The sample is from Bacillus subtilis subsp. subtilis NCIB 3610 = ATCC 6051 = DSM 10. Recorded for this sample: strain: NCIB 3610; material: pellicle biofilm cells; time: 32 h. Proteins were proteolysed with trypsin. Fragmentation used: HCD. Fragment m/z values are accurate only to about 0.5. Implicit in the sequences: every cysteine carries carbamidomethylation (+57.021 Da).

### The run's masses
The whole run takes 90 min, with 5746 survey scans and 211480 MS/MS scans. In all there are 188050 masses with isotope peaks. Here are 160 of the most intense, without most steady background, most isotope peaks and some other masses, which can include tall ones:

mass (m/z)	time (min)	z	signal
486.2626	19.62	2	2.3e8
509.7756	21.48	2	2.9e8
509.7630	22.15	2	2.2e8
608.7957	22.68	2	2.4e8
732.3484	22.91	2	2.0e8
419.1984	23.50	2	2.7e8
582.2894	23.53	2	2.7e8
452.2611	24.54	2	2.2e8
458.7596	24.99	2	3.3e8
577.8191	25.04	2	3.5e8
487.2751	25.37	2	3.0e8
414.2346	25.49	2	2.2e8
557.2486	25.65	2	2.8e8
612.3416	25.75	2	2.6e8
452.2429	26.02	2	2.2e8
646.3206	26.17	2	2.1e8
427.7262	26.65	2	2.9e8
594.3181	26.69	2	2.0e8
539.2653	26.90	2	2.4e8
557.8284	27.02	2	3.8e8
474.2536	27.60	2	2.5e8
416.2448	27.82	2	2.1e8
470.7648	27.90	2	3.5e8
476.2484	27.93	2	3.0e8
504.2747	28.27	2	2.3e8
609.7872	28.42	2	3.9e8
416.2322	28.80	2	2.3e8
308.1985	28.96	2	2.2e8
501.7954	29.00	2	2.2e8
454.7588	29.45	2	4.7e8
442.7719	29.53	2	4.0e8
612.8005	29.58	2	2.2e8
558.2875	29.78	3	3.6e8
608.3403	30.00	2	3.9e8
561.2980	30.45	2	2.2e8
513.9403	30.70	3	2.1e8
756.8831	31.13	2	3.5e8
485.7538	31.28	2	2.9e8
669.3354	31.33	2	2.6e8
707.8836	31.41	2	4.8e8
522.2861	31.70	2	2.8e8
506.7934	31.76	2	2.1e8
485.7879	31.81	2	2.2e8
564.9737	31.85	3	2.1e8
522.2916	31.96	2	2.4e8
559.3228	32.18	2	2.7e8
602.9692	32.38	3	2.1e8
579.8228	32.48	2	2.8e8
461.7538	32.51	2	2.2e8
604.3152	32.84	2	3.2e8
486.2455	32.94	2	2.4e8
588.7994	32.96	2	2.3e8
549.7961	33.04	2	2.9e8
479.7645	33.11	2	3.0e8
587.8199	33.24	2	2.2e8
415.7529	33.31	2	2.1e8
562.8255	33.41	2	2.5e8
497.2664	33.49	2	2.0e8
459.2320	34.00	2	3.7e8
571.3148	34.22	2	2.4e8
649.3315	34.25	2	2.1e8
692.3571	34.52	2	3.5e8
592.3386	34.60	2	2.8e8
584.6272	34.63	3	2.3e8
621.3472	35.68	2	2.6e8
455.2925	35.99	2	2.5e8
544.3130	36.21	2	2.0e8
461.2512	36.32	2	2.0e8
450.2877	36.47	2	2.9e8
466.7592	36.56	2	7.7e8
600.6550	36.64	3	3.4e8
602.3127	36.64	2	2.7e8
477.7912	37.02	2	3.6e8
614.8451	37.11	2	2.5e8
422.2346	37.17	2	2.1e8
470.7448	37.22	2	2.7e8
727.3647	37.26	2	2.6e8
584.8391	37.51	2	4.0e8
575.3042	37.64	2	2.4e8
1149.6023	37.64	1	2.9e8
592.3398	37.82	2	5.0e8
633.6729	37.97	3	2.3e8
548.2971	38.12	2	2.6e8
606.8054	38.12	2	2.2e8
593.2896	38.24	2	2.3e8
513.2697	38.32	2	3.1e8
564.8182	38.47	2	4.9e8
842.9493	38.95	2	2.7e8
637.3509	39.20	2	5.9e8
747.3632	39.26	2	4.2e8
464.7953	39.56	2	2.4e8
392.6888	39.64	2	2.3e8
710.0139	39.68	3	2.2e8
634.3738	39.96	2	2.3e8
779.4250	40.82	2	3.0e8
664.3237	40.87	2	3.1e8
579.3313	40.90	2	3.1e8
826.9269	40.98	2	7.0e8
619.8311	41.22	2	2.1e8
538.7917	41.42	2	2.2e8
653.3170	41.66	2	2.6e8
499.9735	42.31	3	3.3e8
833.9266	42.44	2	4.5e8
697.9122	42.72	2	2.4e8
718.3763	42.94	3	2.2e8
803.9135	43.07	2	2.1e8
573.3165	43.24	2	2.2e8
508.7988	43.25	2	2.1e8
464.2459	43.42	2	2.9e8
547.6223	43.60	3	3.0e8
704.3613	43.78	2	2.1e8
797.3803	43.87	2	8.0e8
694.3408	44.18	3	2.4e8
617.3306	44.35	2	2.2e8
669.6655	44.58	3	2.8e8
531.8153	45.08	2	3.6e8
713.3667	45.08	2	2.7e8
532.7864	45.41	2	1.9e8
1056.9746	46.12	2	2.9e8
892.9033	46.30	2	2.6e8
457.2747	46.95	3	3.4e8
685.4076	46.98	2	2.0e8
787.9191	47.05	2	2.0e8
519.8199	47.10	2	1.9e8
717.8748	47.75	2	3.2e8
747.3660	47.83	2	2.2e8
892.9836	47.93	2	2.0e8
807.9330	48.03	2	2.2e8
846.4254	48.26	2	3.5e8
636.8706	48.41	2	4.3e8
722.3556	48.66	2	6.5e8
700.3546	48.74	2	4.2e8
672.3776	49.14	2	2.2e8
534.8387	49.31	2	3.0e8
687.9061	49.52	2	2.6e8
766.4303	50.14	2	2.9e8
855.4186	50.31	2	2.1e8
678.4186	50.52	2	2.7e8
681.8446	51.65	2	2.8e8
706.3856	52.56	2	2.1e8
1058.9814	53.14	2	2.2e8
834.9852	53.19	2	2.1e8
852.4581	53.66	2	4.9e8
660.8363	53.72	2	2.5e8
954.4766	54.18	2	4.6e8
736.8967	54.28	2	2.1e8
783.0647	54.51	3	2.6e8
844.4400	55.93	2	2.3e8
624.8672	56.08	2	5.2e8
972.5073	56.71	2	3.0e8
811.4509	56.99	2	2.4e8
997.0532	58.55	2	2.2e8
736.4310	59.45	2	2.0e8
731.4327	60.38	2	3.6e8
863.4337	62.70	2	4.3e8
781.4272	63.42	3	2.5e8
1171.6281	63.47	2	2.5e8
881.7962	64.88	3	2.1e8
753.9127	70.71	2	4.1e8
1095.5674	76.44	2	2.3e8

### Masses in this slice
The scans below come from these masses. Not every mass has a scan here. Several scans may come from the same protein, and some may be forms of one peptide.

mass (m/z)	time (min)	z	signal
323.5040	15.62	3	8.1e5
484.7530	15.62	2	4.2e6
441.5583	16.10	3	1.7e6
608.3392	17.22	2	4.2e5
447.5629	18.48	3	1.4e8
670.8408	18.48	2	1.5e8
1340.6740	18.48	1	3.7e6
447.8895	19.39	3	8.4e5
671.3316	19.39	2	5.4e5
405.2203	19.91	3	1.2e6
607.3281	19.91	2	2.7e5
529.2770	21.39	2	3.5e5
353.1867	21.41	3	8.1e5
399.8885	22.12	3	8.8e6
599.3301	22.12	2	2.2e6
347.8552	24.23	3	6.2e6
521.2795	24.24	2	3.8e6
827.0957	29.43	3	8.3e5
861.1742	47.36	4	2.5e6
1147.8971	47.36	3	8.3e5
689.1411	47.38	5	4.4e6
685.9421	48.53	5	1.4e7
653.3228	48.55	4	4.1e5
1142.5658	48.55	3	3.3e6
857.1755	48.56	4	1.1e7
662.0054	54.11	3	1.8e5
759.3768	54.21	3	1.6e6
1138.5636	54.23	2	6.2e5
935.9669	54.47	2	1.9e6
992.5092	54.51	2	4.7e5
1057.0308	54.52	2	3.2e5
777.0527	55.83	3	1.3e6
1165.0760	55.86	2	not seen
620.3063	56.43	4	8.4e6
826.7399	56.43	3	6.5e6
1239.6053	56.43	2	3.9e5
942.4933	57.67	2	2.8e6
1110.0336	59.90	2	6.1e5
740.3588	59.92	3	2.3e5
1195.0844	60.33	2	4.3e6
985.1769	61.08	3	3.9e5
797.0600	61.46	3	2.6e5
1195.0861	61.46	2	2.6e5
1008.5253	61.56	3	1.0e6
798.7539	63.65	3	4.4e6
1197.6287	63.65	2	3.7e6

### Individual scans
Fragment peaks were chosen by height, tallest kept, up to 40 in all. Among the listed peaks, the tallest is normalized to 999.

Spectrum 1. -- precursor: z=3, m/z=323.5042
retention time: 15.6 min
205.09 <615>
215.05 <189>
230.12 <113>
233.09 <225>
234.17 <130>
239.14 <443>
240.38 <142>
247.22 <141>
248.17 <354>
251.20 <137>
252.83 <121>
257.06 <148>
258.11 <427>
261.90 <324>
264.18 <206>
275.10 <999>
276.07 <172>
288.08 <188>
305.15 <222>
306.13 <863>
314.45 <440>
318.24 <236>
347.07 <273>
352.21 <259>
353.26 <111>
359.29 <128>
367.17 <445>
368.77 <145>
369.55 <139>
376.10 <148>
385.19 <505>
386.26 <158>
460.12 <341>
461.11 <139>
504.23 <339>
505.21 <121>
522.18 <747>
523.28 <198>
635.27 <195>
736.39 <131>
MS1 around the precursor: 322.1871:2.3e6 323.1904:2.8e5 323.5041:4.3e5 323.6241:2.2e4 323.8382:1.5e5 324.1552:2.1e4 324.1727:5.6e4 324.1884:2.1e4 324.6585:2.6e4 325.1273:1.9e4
Suggested sequence: TMTIHHTK, probability 0.99
Peak assignments: 248.17 y2, 385.19 y3, 522.18 y4, 261.90 y4++, 635.27 y5, 318.24 y5++, 736.39 y6, 368.77 y6++, 233.09 b2, 275.10 b7+++, 230.12 y2-H2O, 352.21 b6-H2O++, 205.09 a2, 306.13 a3, 215.05 b2-H2O or b4-H2O++, 386.26 y3 13C, 523.28 y4 13C

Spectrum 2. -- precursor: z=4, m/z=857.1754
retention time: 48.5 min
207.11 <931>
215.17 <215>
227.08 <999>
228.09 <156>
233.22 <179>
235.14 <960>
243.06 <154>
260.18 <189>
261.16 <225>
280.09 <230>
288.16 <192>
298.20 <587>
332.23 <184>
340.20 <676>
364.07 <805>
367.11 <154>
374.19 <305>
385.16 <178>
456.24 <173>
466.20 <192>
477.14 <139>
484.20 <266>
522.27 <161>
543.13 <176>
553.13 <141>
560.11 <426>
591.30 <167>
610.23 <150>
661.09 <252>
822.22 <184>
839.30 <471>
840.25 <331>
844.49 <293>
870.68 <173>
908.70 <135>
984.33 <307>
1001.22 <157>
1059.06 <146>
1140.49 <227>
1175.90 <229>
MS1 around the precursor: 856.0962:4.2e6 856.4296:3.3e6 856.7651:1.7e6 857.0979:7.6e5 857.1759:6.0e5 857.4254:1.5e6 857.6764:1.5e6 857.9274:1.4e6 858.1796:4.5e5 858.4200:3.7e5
Suggested sequence: AYELPELPYAYDALEPHIDKETMTIHHTK, probability 0.90
Peak assignments: 385.16 y3, 522.27 y4, 844.49 y14++, 1001.22 y17++, 1140.49 y19++, 1175.90 y20++, 235.14 b2, 364.07 b3, 477.14 b4, 367.11 y3-H2O, 207.11 a2, 908.70 y23+++ or y15++

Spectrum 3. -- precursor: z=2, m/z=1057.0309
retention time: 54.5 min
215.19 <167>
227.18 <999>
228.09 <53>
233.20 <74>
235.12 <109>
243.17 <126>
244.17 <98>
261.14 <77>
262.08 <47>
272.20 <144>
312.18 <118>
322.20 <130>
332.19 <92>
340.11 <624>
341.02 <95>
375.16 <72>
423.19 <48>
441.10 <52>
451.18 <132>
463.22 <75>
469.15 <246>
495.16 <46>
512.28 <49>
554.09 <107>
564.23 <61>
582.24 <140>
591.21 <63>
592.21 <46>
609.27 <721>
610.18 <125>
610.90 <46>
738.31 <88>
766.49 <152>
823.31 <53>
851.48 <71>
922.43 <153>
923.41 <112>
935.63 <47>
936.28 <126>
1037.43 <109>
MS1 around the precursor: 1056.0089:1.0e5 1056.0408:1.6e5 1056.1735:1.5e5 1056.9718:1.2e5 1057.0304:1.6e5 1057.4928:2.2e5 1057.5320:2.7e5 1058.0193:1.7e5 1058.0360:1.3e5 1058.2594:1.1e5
Suggested sequence: ELPELPYAYDALEPHIDK, probability 0.99
Peak assignments: 262.08 y2, 375.16 y3, 512.28 y4, 609.27 y5, 738.31 y6, 851.48 y7, 922.43 y8, 1037.43 y9, 766.49 y13++, 823.31 y14++, 243.17 b2, 340.11 b3, 469.15 b4, 582.24 b5, 495.16 y4-NH3, 591.21 y5-H2O, 322.20 b3-H2O, 451.18 b4-H2O, 564.23 b5-H2O, 215.19 a2, 312.18 a3, 441.10 a4, 610.18 y5 13C, 923.41 y8 13C

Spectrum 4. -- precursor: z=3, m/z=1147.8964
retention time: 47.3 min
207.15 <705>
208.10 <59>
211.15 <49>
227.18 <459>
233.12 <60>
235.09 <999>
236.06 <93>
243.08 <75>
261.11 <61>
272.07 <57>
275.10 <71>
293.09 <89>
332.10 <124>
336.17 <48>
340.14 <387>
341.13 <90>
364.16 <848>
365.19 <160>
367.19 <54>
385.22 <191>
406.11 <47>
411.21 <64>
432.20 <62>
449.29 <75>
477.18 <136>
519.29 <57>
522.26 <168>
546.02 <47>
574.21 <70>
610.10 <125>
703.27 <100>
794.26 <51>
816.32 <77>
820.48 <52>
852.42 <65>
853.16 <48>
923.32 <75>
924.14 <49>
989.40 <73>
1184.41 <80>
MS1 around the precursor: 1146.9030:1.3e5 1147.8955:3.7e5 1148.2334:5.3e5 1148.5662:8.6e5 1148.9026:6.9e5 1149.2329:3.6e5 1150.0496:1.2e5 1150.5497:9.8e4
Against scan 2, this peptide measures about 15.99 Da heavier. Shared peaks include that scan's b2, b3, b4, y3 and y4. Shifted by that mass, divided by the ion's charge: scan 2's y14++ to 852.42.
Suggested sequence: AYELPELPYAYDALEPHIDKETM(ox)TIHHTK, probability 0.90
Peak assignments: 385.22 y3, 522.26 y4, 852.42 y14++, 235.09 b2, 364.16 b3, 477.18 b4, 574.21 b5, 703.27 b6, 816.32 b7, 367.19 y3-H2O, 207.15 a2, 336.17 a3, 449.29 a4, 365.19 b3 13C

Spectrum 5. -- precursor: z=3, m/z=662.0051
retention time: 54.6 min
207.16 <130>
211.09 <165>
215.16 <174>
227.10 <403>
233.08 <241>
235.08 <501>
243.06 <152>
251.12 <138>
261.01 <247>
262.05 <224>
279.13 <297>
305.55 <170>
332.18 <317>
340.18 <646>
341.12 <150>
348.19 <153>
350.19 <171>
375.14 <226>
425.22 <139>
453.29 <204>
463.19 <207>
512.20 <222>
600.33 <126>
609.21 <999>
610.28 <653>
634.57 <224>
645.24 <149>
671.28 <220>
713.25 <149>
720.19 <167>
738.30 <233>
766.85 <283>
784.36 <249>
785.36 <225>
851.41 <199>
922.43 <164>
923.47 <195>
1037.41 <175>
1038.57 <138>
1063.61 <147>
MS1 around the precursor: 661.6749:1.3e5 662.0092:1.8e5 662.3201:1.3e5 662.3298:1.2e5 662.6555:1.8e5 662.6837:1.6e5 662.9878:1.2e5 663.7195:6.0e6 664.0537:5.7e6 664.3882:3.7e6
Relative to scan 3, this peptide measures about 129.05 Da lighter. Shared peaks include that scan's y3, y4, y5, y6, y7, y8, y9 and y13++. Shifted by that mass: scan 3's b3 to 211.09 (b2 here), b4 to 340.18 (b3 here), b5 to 453.29 (b4 here).
Suggested sequence: LPELPYAYDALEPHIDK, probability 0.99
Peak assignments: 262.05 y2, 375.14 y3, 512.20 y4, 609.21 y5, 738.30 y6, 851.41 y7, 922.43 y8, 1037.41 y9, 766.85 y13++, 211.09 b2, 340.18 b3, 453.29 b4, 227.10 b4++, 713.25 b6, 784.36 b7, 425.22 a4, 1038.57 y9 13C

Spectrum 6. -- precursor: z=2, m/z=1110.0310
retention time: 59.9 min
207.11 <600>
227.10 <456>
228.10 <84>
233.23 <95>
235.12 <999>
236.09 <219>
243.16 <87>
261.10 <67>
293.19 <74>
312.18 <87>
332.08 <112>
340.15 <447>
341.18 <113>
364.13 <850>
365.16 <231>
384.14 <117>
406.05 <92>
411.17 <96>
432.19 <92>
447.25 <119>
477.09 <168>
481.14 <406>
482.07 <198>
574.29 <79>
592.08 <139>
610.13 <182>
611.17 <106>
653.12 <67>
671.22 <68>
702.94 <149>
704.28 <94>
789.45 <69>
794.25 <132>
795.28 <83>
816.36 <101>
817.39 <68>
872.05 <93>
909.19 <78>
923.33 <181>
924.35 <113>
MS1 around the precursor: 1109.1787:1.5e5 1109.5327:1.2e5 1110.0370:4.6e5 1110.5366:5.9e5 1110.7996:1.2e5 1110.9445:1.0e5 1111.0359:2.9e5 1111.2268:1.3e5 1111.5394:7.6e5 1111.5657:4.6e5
Against scan 2, this peptide measures about 1206.63 Da lighter. Recurring here: that scan's b2, b3 and b4.
Suggested sequence: AYELPELPYAYDALEPHID, probability 0.99
Peak assignments: 384.14 y3, 481.14 y4, 610.13 y5, 794.25 y7, 909.19 y8, 872.05 y15++, 235.12 b2, 364.13 b3, 477.09 b4, 574.29 b5, 816.36 b7, 207.11 a2, 365.16 b3 13C, 795.28 y7 13C, 817.39 b7 13C

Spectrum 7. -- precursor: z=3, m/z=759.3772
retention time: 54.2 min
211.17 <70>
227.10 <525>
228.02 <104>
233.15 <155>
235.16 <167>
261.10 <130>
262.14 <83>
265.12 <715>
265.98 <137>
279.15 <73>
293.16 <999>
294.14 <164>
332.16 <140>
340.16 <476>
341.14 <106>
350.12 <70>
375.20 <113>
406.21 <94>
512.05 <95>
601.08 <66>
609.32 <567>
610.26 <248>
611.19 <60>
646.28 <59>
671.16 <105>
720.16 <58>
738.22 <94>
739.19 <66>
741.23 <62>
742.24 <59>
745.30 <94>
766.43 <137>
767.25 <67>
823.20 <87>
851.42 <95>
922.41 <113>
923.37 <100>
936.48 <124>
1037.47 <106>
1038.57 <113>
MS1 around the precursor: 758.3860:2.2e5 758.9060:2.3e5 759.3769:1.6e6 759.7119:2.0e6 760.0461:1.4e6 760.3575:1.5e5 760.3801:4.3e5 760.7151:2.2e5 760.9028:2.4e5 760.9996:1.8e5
Against scan 3, this peptide measures about 163.06 Da heavier. The peaks in common include scan 3's y3, y5, y6, y7, y8, y9, y13++ and y14++. Shifted by that mass: scan 3's b2 to 406.21 (b3 here), b5 to 745.30 (b6 here).
Suggested sequence: YELPELPYAYDALEPHIDK, probability 0.99
Peak assignments: 262.14 y2, 375.20 y3, 609.32 y5, 738.22 y6, 851.42 y7, 922.41 y8, 1037.47 y9, 601.08 y10++, 766.43 y13++, 823.20 y14++, 293.16 b2, 406.21 b3, 745.30 b6, 265.12 a2, 610.26 y5 13C

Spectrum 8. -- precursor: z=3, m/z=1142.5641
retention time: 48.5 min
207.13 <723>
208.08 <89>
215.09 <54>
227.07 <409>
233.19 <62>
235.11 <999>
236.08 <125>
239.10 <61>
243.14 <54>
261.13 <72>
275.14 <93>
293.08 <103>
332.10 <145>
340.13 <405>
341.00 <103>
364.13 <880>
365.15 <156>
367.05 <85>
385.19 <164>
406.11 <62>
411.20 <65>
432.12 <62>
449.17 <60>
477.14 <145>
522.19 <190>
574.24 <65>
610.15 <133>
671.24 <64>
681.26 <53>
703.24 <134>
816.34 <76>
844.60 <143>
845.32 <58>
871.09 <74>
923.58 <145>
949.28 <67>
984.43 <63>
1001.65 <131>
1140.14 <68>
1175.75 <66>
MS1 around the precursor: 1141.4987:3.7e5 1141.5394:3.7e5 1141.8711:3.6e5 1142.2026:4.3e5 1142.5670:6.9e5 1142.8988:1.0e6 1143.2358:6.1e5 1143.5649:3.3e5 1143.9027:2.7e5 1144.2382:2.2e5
The same neutral mass as scan 2, at another charge and at about the same time. The peaks in common include that scan's b2, b3, b4, y3, y4, y14++, y19++ and y20++.
Suggested sequence: AYELPELPYAYDALEPHIDKETMTIHHTK, probability 0.90
Peak assignments: 385.19 y3, 522.19 y4, 844.60 y14++, 1140.14 y19++, 1175.75 y20++, 235.11 b2, 364.13 b3, 477.14 b4, 239.10 b4++, 574.24 b5, 703.24 b6, 816.34 b7, 367.05 y3-H2O, 207.13 a2, 449.17 a4, 365.15 b3 13C

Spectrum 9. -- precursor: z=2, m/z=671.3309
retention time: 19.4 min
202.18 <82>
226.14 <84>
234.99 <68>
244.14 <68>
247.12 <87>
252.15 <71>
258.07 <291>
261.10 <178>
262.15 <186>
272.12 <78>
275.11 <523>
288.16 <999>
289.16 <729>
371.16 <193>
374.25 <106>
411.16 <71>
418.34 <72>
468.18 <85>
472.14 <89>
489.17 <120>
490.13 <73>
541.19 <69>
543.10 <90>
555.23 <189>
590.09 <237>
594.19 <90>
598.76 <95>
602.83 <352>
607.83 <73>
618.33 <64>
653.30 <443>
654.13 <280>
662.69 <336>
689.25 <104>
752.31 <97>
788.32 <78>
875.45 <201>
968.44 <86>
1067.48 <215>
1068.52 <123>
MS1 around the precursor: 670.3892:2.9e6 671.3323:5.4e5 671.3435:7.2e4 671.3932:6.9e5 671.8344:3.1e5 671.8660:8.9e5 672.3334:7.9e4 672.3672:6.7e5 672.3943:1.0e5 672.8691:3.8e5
Suggested sequence: HHNTYVTN(deam)LNK, probability 0.98
Peak assignments: 261.10 y2, 374.25 y3, 489.17 y4, 590.09 y5, 689.25 y6, 1067.48 y9, 602.83 y10++, 275.11 b2, 653.30 b5, 752.31 b6, 968.44 b8, 541.19 b9++, 244.14 y2-NH3, 371.16 b3-H2O, 247.12 a2, 472.14 b4-H2O or y4-NH3, 662.69 prec-H2O++, 1068.52 y9 13C

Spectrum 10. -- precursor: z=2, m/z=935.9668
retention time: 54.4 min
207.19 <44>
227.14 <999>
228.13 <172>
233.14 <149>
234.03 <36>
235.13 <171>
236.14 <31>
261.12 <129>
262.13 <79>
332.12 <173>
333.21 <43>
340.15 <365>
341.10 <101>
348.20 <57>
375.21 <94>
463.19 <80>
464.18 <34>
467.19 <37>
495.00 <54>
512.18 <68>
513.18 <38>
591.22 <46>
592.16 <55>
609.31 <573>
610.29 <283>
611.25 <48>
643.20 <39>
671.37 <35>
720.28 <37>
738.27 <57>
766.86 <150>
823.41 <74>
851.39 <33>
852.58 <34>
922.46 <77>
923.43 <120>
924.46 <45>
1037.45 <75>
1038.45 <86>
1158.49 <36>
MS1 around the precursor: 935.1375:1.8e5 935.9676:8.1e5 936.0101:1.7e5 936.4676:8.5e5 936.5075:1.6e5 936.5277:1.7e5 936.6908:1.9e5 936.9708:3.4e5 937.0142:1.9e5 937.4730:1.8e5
Relative to scan 5, this peptide measures about 113.07 Da lighter. Recurring here: scan 5's y3, y4, y5, y6, y7, y8, y9 and y13++. Shifted by that mass: scan 5's b3 to 227.14 (b2 here), b4 to 340.15 (b3 here), b7 to 671.37 (b6 here).
Suggested sequence: PELPYAYDALEPHIDK, probability 0.99
Peak assignments: 262.13 y2, 375.21 y3, 512.18 y4, 609.31 y5, 738.27 y6, 851.39 y7, 922.46 y8, 1037.45 y9, 766.86 y13++, 227.14 b2, 340.15 b3, 671.37 b6, 591.22 y5-H2O, 720.28 y6-H2O, 610.29 y5 13C

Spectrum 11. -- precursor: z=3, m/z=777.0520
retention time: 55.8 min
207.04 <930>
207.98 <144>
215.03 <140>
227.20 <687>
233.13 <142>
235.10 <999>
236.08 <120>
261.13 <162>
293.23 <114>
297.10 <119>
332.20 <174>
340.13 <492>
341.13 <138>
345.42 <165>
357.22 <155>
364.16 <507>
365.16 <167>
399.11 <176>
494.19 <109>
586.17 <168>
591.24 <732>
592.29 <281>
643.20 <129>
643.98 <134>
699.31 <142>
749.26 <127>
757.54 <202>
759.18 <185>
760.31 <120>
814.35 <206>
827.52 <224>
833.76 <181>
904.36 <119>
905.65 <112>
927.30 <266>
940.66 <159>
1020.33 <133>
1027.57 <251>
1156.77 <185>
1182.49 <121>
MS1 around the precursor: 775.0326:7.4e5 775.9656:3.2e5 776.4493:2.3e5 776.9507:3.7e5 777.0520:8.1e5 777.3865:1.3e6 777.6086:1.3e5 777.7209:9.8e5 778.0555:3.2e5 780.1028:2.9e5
Against scan 6, this peptide measures about 110.09 Da heavier. Recurring here: that scan's b2 and b3. Shifted by that mass, divided by the ion's charge: that scan's y3 to 494.19 (y4 here), y4 to 591.24 (y5 here), y7 to 904.36 (y8 here), y15++ to 927.30 (y16++ here).
Suggested sequence: AYELPELPYAYDALEPHID(-h2o)K, probability 0.85
Peak assignments: 357.22 y3, 494.19 y4, 591.24 y5, 904.36 y8, 1182.49 y10, 757.54 y13++, 814.35 y14++, 586.17 y15+++, 927.30 y16++, 699.31 y18+++, 235.10 b2, 364.16 b3, 227.20 y2-NH3, 340.13 y3-NH3, 207.04 a2, 365.16 b3 13C, 592.29 y5 13C

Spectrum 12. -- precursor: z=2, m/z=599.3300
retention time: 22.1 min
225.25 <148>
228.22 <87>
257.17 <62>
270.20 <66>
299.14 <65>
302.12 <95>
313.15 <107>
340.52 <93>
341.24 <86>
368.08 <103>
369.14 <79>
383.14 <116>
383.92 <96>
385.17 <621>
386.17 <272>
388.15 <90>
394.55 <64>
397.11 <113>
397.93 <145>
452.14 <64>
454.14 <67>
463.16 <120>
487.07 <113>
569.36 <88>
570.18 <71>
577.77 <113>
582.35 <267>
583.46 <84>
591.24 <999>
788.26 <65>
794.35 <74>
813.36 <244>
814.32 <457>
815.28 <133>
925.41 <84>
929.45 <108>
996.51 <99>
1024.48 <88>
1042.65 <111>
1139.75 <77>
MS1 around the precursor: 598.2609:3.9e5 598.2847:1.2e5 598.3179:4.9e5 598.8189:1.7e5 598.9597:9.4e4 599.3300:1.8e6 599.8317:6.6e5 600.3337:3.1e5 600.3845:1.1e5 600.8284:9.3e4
Suggested sequence: RIDHTGIMVR, probability 0.99
Peak assignments: 813.36 y7, 270.20 b2, 385.17 b3, 257.17 y2-NH3, 388.15 y3-NH3, 1024.48 y9-NH3, 368.08 b3-NH3, 591.24 prec-NH3++

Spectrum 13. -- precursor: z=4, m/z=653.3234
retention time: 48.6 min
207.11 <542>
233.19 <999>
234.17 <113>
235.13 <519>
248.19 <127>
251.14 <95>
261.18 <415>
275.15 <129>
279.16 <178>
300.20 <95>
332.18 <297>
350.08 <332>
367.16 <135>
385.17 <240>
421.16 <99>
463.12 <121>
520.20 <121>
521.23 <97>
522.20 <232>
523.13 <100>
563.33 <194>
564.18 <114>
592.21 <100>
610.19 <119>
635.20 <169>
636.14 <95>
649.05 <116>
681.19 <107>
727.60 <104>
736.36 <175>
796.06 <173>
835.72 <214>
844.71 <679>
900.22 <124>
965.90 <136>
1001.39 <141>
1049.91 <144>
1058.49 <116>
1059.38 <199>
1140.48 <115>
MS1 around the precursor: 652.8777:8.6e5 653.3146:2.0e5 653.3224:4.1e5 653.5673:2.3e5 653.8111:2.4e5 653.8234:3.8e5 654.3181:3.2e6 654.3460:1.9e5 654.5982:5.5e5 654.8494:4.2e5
Compared with scan 8, this peptide measures about 815.41 Da lighter. The two peak together, so the shorter may have broken off the longer in the ion source. Recurring here: scan 8's y3, y4 and y14++.
Suggested sequence: PYAYDALEPHIDKETMTIHHTK, probability 0.99
Peak assignments: 248.19 y2, 385.17 y3, 522.20 y4, 635.20 y5, 736.36 y6, 727.60 y12++, 796.06 y13++, 844.71 y14++, 563.33 y14+++, 965.90 y16++, 1001.39 y17++, 1058.49 y18++, 261.18 b2, 332.18 b3, 610.19 b5, 681.19 b6, 367.16 y3-H2O, 592.21 b5-H2O, 233.19 a2, 1140.48 y19++ or b10-NH3, 649.05 prec-H2O++++, 523.13 y4 13C

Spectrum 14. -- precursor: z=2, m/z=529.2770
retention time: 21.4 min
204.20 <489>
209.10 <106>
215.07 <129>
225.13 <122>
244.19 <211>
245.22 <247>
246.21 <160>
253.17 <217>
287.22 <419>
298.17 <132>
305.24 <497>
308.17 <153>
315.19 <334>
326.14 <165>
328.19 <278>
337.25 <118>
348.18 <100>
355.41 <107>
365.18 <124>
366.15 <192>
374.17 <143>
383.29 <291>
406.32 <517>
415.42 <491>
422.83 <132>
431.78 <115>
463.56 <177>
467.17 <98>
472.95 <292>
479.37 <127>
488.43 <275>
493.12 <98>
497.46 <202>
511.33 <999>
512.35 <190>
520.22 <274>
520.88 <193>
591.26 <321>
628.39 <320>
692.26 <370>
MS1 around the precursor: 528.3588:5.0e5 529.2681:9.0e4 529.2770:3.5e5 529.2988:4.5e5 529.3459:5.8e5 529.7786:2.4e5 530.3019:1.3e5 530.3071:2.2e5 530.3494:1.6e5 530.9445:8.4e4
Suggested sequence: IDHTGIM(ox)VR, probability 0.98
Peak assignments: 591.26 y5, 692.26 y6, 415.42 y7++, 472.95 y8++, 366.15 b3, 467.17 b4, 348.18 b3-H2O, 520.22 prec-H2O++

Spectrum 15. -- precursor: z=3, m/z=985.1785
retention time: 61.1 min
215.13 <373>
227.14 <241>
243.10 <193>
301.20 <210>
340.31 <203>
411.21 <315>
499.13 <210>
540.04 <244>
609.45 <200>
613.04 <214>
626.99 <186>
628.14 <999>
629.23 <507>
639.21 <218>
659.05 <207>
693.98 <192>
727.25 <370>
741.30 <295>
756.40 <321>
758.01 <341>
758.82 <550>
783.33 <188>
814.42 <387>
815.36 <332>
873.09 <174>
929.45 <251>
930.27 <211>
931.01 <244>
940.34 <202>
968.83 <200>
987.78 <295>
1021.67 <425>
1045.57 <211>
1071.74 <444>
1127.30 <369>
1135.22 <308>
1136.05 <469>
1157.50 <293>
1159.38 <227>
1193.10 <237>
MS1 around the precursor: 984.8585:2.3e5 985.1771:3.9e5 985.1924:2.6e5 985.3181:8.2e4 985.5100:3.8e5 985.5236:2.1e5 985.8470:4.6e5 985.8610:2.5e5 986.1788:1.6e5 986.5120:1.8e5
Suggested sequence: AVEGNTALANKSVEELVADLDSVPENIR, probability 0.60
Peak assignments: 727.25 y6, 814.42 y7, 929.45 y8, 1157.50 y10, 756.40 b8, 628.14 y5 or b13++

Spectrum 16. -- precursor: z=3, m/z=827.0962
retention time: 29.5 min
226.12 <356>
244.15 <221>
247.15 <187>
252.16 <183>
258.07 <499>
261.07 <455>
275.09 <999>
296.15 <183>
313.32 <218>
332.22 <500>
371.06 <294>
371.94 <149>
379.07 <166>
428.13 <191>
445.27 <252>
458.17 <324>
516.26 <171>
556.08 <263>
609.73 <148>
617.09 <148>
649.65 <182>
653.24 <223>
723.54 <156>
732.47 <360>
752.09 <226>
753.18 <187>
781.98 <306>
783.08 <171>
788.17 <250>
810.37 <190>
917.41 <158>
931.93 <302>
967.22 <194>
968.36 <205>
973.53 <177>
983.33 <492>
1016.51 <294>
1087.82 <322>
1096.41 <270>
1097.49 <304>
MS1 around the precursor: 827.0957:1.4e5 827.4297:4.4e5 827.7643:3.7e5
Relative to scan 9, this peptide measures about 1137.62 Da heavier. The peaks in common include that scan's b2, b5 and y2.
Suggested sequence: HHNTYVTNLNK(but)AVEGNTALANK, probability 0.85
Peak assignments: 261.07 y2, 332.22 y3, 445.27 y4, 516.26 y5, 617.09 y6, 788.17 y8, 917.41 y9, 1016.51 y10, 609.73 y17+++, 275.09 b2, 653.24 b5, 967.22 b8, 732.47 b12++, 781.98 b13++, 931.93 b16++, 244.15 y2-NH3, 428.13 y4-NH3, 371.06 b3-H2O, 723.54 b12-H2O++, 973.53 b17-H2O++, 247.15 a2

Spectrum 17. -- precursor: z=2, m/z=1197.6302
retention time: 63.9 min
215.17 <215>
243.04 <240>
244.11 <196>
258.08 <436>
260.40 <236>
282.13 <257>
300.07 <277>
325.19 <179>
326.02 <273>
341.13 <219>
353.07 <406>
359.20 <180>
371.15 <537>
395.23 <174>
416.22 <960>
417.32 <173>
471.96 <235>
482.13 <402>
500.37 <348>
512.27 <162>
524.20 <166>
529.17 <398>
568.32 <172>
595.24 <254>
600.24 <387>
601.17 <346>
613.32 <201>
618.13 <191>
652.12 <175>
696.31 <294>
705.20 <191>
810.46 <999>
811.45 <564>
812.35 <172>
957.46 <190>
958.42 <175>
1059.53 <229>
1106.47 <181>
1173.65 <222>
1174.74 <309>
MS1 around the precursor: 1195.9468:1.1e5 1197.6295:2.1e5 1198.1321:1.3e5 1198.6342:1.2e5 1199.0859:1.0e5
Suggested sequence: ELGAELTSEYQDTFPLAIGVLK, probability 0.99
Peak assignments: 359.20 y3, 416.22 y4, 529.17 y5, 600.24 y6, 810.46 y8, 957.46 y9, 1173.65 y11, 243.04 b2, 300.07 b3, 371.15 b4, 500.37 b5, 613.32 b6, 341.13 y3-H2O, 512.27 y5-NH3, 282.13 b3-H2O, 353.07 b4-H2O, 482.13 b5-H2O, 595.24 b6-H2O, 696.31 b7-H2O, 215.17 a2, 417.32 y4 13C, 811.45 y8 13C

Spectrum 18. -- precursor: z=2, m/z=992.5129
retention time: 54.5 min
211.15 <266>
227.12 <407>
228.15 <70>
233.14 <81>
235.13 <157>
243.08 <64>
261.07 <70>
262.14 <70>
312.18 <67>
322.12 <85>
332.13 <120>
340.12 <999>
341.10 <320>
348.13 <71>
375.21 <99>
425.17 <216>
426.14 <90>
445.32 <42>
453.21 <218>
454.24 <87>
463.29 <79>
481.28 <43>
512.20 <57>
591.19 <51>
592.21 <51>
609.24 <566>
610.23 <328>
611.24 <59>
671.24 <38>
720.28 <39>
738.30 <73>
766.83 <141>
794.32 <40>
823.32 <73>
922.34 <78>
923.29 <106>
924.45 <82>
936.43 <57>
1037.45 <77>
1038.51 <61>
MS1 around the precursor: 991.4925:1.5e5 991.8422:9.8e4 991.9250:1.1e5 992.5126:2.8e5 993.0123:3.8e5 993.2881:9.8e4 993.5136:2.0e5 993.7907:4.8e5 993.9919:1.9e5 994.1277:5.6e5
Same neutral mass as scan 5, in a different charge state and at about the same time. Recurring here: scan 5's y2, y3, y4, y5, y6, y8, y9 and y13++.
Suggested sequence: LPELPYAYDALEPHIDK, probability 0.99
Peak assignments: 262.14 y2, 375.21 y3, 512.20 y4, 609.24 y5, 738.30 y6, 922.34 y8, 1037.45 y9, 766.83 y13++, 211.15 b2, 340.12 b3, 453.21 b4, 591.19 y5-H2O, 720.28 y6-H2O, 322.12 b3-H2O, 312.18 a3, 425.17 a4, 454.24 b4 13C, 1038.51 y9 13C

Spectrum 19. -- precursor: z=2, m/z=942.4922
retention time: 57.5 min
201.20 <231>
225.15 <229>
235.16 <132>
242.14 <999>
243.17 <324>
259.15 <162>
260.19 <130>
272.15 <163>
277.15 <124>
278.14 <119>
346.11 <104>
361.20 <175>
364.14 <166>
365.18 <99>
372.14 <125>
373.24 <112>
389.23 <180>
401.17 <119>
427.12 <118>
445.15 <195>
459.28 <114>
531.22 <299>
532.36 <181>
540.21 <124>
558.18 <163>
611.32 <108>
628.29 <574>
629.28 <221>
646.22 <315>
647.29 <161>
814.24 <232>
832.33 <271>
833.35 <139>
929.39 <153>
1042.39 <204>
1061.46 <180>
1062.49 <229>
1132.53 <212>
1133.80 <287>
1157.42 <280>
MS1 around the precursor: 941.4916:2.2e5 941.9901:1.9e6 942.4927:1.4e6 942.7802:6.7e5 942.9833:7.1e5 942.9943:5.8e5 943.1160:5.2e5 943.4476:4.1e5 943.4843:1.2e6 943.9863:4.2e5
Suggested sequence: SVEELVADLNSVPENIR, probability 0.90
Peak assignments: 531.22 y4, 628.29 y5, 814.24 y7, 445.15 b4, 558.18 b5, 1157.42 b11, 611.32 y5-NH3, 427.12 b4-H2O, 540.21 b5-H2O

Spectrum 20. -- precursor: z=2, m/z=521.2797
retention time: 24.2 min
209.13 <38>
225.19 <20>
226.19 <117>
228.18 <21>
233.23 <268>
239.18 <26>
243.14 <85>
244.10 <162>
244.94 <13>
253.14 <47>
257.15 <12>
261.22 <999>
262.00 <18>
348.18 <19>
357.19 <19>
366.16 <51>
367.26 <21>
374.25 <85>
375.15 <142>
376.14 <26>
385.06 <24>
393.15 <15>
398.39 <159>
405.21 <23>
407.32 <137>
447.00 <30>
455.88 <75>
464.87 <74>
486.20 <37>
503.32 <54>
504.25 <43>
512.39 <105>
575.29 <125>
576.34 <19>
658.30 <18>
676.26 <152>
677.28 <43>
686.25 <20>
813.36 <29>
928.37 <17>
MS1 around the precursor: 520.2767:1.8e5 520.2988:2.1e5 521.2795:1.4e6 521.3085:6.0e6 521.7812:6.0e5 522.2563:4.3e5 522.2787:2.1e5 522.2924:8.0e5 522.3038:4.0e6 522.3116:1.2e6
Relative to scan 14, this peptide measures about 15.99 Da lighter. Recurring here: scan 14's b3. Shifted by that mass, divided by the ion's charge: scan 14's y5 to 575.29, y6 to 676.26, y7++ to 407.32, y8++ to 464.87.
Suggested sequence: IDHTGIMVR, probability 0.99
Peak assignments: 405.21 y3, 575.29 y5, 676.26 y6, 813.36 y7, 407.32 y7++, 464.87 y8++, 366.16 b3, 398.39 y7-H2O++, 512.39 prec-H2O++, 576.34 y5 13C, 677.28 y6 13C

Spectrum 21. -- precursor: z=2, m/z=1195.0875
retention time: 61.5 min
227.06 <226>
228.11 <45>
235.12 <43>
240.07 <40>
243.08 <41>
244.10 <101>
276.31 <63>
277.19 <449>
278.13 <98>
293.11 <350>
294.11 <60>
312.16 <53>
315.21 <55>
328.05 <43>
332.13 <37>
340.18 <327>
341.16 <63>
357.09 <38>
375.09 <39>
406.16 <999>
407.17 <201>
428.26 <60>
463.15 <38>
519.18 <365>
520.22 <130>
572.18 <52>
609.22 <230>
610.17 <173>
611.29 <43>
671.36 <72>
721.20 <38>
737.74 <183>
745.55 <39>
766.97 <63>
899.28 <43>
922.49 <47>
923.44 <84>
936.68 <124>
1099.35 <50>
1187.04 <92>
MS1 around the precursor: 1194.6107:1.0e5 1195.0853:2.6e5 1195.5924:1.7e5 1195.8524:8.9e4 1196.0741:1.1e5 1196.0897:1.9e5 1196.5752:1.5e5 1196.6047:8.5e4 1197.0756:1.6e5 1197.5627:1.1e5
Compared with scan 7, this peptide measures about 113.05 Da heavier. Shared peaks include scan 7's y3, y5 and y8. Moved by the same mass: that scan's b2 to 406.16 (b3 here), b3 to 519.18 (b4 here).
Suggested sequence: (ac)-AYELPELPYAYDALEPHIDK, probability 0.90
Peak assignments: 375.09 y3, 609.22 y5, 922.49 y8, 277.19 b2, 406.16 b3, 519.18 b4, 745.55 b6, 244.10 y2-H2O, 357.09 y3-H2O, 721.20 y6-NH3, 1187.04 prec-NH3++, 407.17 b3 13C, 520.22 b4 13C

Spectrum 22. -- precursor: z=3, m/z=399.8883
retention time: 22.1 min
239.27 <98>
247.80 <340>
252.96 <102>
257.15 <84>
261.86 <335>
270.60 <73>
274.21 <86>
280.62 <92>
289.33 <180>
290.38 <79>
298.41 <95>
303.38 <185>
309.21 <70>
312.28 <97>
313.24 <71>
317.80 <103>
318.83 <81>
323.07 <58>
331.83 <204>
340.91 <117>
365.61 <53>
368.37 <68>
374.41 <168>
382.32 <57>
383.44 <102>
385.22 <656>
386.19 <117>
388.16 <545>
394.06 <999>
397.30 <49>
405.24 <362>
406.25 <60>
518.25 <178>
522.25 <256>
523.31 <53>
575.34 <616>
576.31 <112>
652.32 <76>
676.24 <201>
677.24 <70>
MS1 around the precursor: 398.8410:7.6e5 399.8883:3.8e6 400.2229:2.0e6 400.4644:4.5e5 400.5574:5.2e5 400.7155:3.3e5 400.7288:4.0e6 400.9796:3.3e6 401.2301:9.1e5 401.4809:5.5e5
Compared with scan 20, this peptide measures about 156.10 Da heavier. Shared peaks include scan 20's y3, y5 and y6. Moved by the same mass: that scan's b3 to 522.25 (b4 here).
Suggested sequence: RIDHTGIMVR, probability 0.99
Peak assignments: 274.21 y2, 405.24 y3, 518.25 y4, 575.34 y5, 676.24 y6, 385.22 b3, 522.25 b4, 261.86 b4++, 312.28 b5++, 340.91 b6++, 397.30 b7++, 257.15 y2-NH3, 331.83 b6-H2O++, 388.16 y3-NH3 or b7-H2O++, 394.06 prec-H2O+++, 386.19 b3 13C, 406.25 y3 13C, 523.31 b4 13C, 576.31 y5 13C, 677.24 y6 13C

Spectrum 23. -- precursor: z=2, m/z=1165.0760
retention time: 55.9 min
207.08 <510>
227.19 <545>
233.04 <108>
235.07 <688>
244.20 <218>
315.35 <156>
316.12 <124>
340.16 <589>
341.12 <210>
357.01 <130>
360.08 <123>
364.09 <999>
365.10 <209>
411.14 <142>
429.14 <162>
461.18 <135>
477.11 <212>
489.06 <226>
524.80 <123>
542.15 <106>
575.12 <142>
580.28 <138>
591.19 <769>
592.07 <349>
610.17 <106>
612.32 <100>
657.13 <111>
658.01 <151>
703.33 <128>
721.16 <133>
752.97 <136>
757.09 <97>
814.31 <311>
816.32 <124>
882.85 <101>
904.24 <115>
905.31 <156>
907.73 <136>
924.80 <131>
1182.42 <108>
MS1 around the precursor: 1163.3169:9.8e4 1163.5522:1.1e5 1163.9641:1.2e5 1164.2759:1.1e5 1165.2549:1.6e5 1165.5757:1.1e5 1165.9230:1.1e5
The same neutral mass as scan 11, at another charge and at about the same time. Recurring here: scan 11's b2, b3, y3, y5, y8, y10 and y14++.
Suggested sequence: AYELPELPYAYDALEPHID(-h2o)K, probability 0.85
Peak assignments: 244.20 y2, 357.01 y3, 591.19 y5, 904.24 y8, 1182.42 y10, 814.31 y14++, 235.07 b2, 364.09 b3, 477.11 b4, 703.33 b6, 816.32 b7, 340.16 y3-NH3, 207.08 a2, 365.10 b3 13C, 592.07 y5 13C

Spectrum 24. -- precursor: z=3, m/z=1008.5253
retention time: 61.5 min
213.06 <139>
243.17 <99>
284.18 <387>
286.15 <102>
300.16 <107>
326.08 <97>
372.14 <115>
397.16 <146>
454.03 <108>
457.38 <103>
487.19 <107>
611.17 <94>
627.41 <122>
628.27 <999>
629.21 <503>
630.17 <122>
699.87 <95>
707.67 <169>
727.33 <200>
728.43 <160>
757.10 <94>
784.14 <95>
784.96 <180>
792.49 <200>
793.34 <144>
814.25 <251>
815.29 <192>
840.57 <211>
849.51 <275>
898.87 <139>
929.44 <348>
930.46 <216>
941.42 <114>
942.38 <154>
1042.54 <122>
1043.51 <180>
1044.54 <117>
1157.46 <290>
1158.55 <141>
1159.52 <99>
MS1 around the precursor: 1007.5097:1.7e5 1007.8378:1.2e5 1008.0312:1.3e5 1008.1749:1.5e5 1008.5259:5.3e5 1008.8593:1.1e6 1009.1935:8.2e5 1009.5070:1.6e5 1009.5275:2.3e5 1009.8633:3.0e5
Suggested sequence: AVEGNTALANK(but)SVEELVADLDSVPENIR, probability 0.35
Peak assignments: 628.27 y5, 727.33 y6, 814.25 y7, 929.44 y8, 1042.54 y9, 1157.46 y10, 300.16 b3, 941.42 b10, 792.49 b15++, 898.87 b17++, 629.21 y5 13C, 930.46 y8 13C, 1158.55 y10 13C

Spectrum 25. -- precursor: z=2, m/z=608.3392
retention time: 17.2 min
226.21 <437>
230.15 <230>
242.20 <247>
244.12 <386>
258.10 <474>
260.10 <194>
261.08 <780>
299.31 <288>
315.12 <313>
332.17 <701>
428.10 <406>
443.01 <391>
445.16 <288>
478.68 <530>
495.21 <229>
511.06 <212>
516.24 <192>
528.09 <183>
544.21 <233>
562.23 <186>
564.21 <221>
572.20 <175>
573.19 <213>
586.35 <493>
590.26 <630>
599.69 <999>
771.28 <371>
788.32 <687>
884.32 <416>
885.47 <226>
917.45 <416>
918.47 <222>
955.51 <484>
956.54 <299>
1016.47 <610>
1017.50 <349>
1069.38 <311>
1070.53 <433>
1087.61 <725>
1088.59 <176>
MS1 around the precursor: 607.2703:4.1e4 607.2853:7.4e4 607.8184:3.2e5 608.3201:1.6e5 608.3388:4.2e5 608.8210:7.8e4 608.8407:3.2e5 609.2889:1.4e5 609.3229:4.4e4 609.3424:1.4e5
Against scan 16, the neutral mass is about 1263.60 Da lighter. Recurring here: scan 16's y2, y3, y4, y5, y8, y9 and y10.
Suggested sequence: KAVEGNTALANK, probability 0.99
Peak assignments: 261.08 y2, 332.17 y3, 445.16 y4, 516.24 y5, 788.32 y8, 917.45 y9, 1016.47 y10, 1087.61 y11, 544.21 y11++, 299.31 b3, 428.10 b4, 771.28 b8, 884.32 b9, 955.51 b10, 1069.38 b11, 599.69 prec-H2O++, 885.47 b9 13C, 918.47 y9 13C, 956.54 b10 13C, 1017.50 y10 13C, 1088.59 y11 13C

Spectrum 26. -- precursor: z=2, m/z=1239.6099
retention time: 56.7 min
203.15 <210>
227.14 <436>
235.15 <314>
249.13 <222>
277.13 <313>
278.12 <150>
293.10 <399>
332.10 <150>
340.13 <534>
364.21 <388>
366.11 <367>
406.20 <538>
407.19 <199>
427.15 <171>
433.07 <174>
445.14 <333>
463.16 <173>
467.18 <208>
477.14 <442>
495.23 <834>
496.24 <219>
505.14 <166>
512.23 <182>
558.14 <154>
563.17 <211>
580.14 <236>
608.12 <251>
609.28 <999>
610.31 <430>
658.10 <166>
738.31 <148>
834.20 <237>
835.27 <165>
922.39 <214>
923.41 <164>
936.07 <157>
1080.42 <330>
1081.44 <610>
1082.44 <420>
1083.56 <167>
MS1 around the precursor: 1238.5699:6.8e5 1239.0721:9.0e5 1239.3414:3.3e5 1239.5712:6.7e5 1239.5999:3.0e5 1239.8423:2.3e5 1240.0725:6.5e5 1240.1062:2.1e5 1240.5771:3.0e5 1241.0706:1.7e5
Relative to scan 7, this peptide measures about 202.10 Da heavier. Shared peaks include scan 7's y5, y6 and y8. Shifted by that mass: that scan's b2 to 495.23 (b4 here), b3 to 608.12 (b5 here).
Suggested sequence: MAYELPELPYAYDALEPHIDK, probability 0.90
Peak assignments: 512.23 y4, 609.28 y5, 738.31 y6, 922.39 y8, 936.07 y16++, 203.15 b2, 366.11 b3, 495.23 b4, 608.12 b5, 834.20 b7, 477.14 b4-H2O, 467.18 a4, 580.14 a5, 496.24 b4 13C, 610.31 y5 13C

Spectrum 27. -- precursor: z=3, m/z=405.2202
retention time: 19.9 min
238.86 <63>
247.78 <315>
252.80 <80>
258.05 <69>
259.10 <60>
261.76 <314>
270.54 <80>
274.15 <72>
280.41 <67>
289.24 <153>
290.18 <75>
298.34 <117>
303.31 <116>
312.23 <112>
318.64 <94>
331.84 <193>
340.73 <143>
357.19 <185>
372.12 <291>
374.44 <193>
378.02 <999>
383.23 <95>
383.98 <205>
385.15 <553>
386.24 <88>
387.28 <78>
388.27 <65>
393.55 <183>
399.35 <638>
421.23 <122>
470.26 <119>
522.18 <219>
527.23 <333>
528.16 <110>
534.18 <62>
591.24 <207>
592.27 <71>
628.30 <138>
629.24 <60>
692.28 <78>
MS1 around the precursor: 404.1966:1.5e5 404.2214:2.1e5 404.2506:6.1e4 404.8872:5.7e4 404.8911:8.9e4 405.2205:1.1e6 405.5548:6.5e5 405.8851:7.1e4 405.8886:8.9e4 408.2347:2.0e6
Against scan 22, this peptide measures about 16.00 Da heavier. Recurring here: that scan's b3, b4, b4++, b5++, b6++ and y2. Moved by the same mass: scan 22's y3 to 421.23, y4 to 534.18, y5 to 591.24, y6 to 692.28.
Suggested sequence: RIDHTGIM(ox)VR, probability 0.99
Peak assignments: 274.15 y2, 421.23 y3, 534.18 y4, 591.24 y5, 692.28 y6, 385.15 b3, 522.18 b4, 261.76 b4++, 312.23 b5++, 340.73 b6++, 303.31 b5-H2O++, 331.84 b6-H2O++, 357.19 a3, 399.35 prec-H2O+++, 386.24 b3 13C, 592.27 y5 13C

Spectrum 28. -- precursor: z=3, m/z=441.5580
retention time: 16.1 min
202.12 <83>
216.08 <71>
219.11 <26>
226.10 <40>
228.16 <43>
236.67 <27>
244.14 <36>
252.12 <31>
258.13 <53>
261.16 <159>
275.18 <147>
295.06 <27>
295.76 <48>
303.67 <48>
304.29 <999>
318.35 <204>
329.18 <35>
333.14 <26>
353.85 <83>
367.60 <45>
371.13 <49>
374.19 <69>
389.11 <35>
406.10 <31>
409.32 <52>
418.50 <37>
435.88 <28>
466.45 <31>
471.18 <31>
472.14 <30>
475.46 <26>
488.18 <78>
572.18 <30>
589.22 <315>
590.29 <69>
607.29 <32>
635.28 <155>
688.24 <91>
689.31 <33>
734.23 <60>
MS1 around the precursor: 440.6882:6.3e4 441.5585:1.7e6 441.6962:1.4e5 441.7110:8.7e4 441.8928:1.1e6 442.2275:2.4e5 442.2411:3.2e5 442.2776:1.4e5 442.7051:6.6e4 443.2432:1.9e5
Relative to scan 9, the neutral mass is about 19.00 Da lighter. Recurring here: scan 9's b2, y2 and y3.
Suggested sequence: HHNT(-h2o)YVTNLNK, probability 0.90
Peak assignments: 261.16 y2, 374.19 y3, 488.18 y4, 589.22 y5, 295.06 y5++, 688.24 y6, 275.18 b2, 389.11 b3, 635.28 b5, 318.35 b5++, 734.23 b6, 367.60 b6++, 371.13 b3-H2O, 590.29 y5 13C, 689.31 y6 13C

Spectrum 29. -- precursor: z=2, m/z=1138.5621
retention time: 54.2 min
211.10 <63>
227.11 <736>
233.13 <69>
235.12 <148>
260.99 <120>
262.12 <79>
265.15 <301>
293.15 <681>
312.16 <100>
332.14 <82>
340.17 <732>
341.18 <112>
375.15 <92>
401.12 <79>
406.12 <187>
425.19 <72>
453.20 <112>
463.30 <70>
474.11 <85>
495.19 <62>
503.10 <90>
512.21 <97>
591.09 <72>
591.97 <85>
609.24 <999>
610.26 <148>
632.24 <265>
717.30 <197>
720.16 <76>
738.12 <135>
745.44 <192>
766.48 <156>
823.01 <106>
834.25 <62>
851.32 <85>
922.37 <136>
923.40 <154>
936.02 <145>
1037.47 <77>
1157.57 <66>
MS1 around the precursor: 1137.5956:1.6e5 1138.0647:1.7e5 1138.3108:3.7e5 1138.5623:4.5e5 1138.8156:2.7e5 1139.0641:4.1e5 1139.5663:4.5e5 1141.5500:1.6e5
Same neutral mass as scan 7, at another charge and at about the same time. Recurring here: that scan's y2, y3, y5, y7, y8, y9, y13++ and y14++.
Suggested sequence: YELPELPYAYDALEPHIDK, probability 0.99
Peak assignments: 262.12 y2, 375.15 y3, 512.21 y4, 609.24 y5, 851.32 y7, 922.37 y8, 1037.47 y9, 766.48 y13++, 823.01 y14++, 936.02 y16++, 293.15 b2, 406.12 b3, 503.10 b4, 632.24 b5, 745.44 b6, 495.19 y4-NH3, 720.16 y6-H2O, 591.97 y10-H2O++, 265.15 a2, 717.30 a6, 610.26 y5 13C

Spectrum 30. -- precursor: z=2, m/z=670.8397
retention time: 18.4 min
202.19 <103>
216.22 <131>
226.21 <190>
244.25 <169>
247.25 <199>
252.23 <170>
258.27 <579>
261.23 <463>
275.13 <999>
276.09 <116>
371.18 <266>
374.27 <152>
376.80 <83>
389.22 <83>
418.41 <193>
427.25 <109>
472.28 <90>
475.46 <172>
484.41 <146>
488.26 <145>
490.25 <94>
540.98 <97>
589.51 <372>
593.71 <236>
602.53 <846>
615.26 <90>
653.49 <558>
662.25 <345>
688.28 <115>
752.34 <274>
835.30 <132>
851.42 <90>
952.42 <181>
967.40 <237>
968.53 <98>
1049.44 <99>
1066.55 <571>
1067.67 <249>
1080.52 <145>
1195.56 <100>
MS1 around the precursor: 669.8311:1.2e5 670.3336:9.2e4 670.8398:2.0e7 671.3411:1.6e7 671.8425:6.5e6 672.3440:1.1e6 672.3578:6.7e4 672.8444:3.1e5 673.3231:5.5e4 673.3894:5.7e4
Compared with scan 9, the neutral mass is about 0.98 Da lighter. The peaks in common include scan 9's b2, b6, b9++, y2, y3 and y10++.
Suggested sequence: HHNTYVTNLNK, probability 0.99
Peak assignments: 261.23 y2, 374.27 y3, 488.26 y4, 589.51 y5, 688.28 y6, 851.42 y7, 952.42 y8, 1066.55 y9, 602.53 y10++, 275.13 b2, 389.22 b3, 490.25 b4, 752.34 b6, 376.80 b6++, 427.25 b7++, 967.40 b8, 484.41 b8++, 1080.52 b9, 540.98 b9++, 1049.44 y9-NH3, 371.18 b3-H2O, 472.28 b4-H2O, 835.30 b7-H2O, 247.25 a2, 662.25 prec-H2O++, 968.53 b8 13C, 1067.67 y9 13C

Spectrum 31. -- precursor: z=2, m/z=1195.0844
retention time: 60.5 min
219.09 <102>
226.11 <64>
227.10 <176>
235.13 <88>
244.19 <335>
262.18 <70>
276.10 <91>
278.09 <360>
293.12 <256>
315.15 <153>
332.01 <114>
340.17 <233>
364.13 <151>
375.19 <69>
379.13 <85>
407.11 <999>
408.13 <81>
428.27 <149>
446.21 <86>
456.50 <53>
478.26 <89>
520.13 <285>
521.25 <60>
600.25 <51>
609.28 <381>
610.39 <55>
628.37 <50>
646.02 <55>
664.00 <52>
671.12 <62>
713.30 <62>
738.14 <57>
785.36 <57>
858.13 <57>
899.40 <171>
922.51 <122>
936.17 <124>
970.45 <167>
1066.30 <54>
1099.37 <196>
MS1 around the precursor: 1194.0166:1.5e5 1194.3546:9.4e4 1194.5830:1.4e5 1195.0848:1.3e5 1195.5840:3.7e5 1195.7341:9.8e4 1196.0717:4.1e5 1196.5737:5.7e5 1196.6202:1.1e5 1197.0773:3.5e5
Same precursor as scan 21. Shared peaks include scan 21's y3, y5 and y8.
Suggested sequence: (ac)-AYELPELPYAYDALEPHIDK, probability 0.90
Peak assignments: 262.18 y2, 375.19 y3, 609.28 y5, 738.14 y6, 922.51 y8, 936.17 y16++, 244.19 y2-H2O, 610.39 y5 13C

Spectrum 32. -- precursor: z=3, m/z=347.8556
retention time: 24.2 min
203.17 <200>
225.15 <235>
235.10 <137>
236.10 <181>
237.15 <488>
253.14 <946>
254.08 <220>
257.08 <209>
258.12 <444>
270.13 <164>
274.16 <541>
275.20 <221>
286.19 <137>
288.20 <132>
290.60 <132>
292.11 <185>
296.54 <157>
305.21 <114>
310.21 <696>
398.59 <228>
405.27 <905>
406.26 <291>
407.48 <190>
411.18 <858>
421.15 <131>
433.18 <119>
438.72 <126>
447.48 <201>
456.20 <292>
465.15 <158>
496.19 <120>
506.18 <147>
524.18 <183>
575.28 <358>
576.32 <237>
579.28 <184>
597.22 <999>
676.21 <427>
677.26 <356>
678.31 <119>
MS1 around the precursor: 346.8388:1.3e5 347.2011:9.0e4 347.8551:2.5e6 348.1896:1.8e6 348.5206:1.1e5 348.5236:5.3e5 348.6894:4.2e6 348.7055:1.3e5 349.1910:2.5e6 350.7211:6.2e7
The same neutral mass as scan 20, at another charge and at about the same time. Recurring here: that scan's y3, y5, y6 and y8++.
Suggested sequence: IDHTGIMVR, probability 0.99
Peak assignments: 274.16 y2, 405.27 y3, 203.17 y3++, 575.28 y5, 288.20 y5++, 676.21 y6, 465.15 y8++, 524.18 b5, 257.08 y2-NH3, 225.15 b4-H2O++, 506.18 b5-H2O, 310.21 y8+++ or b6-H2O++, 406.26 y3 13C

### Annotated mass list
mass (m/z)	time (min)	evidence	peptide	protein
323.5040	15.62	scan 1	TMTIHHTK	sodA
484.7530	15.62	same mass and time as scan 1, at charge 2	TMTIHHTK	sodA
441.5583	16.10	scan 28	HHNT(-h2o)YVTNLNK	sodA
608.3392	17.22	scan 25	KAVEGNTALANK	sodA
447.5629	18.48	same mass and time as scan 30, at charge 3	HHNTYVTNLNK	sodA
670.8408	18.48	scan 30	HHNTYVTNLNK	sodA
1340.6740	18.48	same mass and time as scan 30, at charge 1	HHNTYVTNLNK	sodA
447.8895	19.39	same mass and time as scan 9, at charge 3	HHNTYVTN(deam)LNK	sodA
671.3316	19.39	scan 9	HHNTYVTN(deam)LNK	sodA
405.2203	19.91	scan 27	RIDHTGIM(ox)VR	ywbC
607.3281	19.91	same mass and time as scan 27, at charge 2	RIDHTGIM(ox)VR	ywbC
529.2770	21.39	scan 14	IDHTGIM(ox)VR	ywbC
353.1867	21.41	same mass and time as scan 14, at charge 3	IDHTGIM(ox)VR	ywbC
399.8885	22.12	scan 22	RIDHTGIMVR	ywbC
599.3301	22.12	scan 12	RIDHTGIMVR	ywbC
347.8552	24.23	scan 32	IDHTGIMVR	ywbC
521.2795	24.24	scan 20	IDHTGIMVR	ywbC
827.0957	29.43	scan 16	HHNTYVTNLNK(but)AVEGNTALANK	sodA
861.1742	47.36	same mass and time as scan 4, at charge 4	AYELPELPYAYDALEPHIDKETM(ox)TIHHTK	sodA
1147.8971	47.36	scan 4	AYELPELPYAYDALEPHIDKETM(ox)TIHHTK	sodA
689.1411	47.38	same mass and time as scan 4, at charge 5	AYELPELPYAYDALEPHIDKETM(ox)TIHHTK	sodA
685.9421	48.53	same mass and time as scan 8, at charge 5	AYELPELPYAYDALEPHIDKETMTIHHTK	sodA
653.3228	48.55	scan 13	PYAYDALEPHIDKETMTIHHTK	sodA
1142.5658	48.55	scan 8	AYELPELPYAYDALEPHIDKETMTIHHTK	sodA
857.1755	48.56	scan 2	AYELPELPYAYDALEPHIDKETMTIHHTK	sodA
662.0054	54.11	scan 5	LPELPYAYDALEPHIDK	sodA
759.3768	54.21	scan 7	YELPELPYAYDALEPHIDK	sodA
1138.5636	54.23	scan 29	YELPELPYAYDALEPHIDK	sodA
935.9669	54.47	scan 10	PELPYAYDALEPHIDK	sodA
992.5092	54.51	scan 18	LPELPYAYDALEPHIDK	sodA
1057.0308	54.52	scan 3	ELPELPYAYDALEPHIDK	sodA
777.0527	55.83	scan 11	AYELPELPYAYDALEPHID(-h2o)K	sodA
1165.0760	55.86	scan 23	AYELPELPYAYDALEPHID(-h2o)K	sodA
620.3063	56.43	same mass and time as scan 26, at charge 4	MAYELPELPYAYDALEPHIDK	sodA
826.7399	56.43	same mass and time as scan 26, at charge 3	MAYELPELPYAYDALEPHIDK	sodA
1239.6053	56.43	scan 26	MAYELPELPYAYDALEPHIDK	sodA
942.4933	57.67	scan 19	SVEELVADLNSVPENIR	a variant or close relative of sodA
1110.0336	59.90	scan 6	AYELPELPYAYDALEPHID	sodA
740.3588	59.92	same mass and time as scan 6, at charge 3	AYELPELPYAYDALEPHID	sodA
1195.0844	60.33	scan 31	(ac)-AYELPELPYAYDALEPHIDK	sodA
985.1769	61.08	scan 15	AVEGNTALANKSVEELVADLDSVPENIR (uncertain)	sodA, if the peptide is right
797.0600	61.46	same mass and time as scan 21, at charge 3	(ac)-AYELPELPYAYDALEPHIDK	sodA
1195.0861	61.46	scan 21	(ac)-AYELPELPYAYDALEPHIDK	sodA
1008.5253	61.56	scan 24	AVEGNTALANK(but)SVEELVADLDSVPENIR (only a guess)	sodA, if the peptide is right
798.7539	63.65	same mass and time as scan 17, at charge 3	ELGAELTSEYQDTFPLAIGVLK	hprT
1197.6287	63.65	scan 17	ELGAELTSEYQDTFPLAIGVLK	hprT

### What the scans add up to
- Scans 1, 2, 3, 4, 5, 6, 7, 8, 9, 10, 11, 13, 16, 18, 19, 21, 23, 25, 26, 28, 29, 30 and 31: 14 peptides of Superoxide dismutase [Mn] (sodA, P54375) or of its close relatives. Scans 15 and 24 may belong here too.
- Scans 12, 14, 20, 22, 27 and 32: 2 peptides of Uncharacterized protein YwbC (ywbC, P39586). These scans cover residues 4-13 of its 126 residues.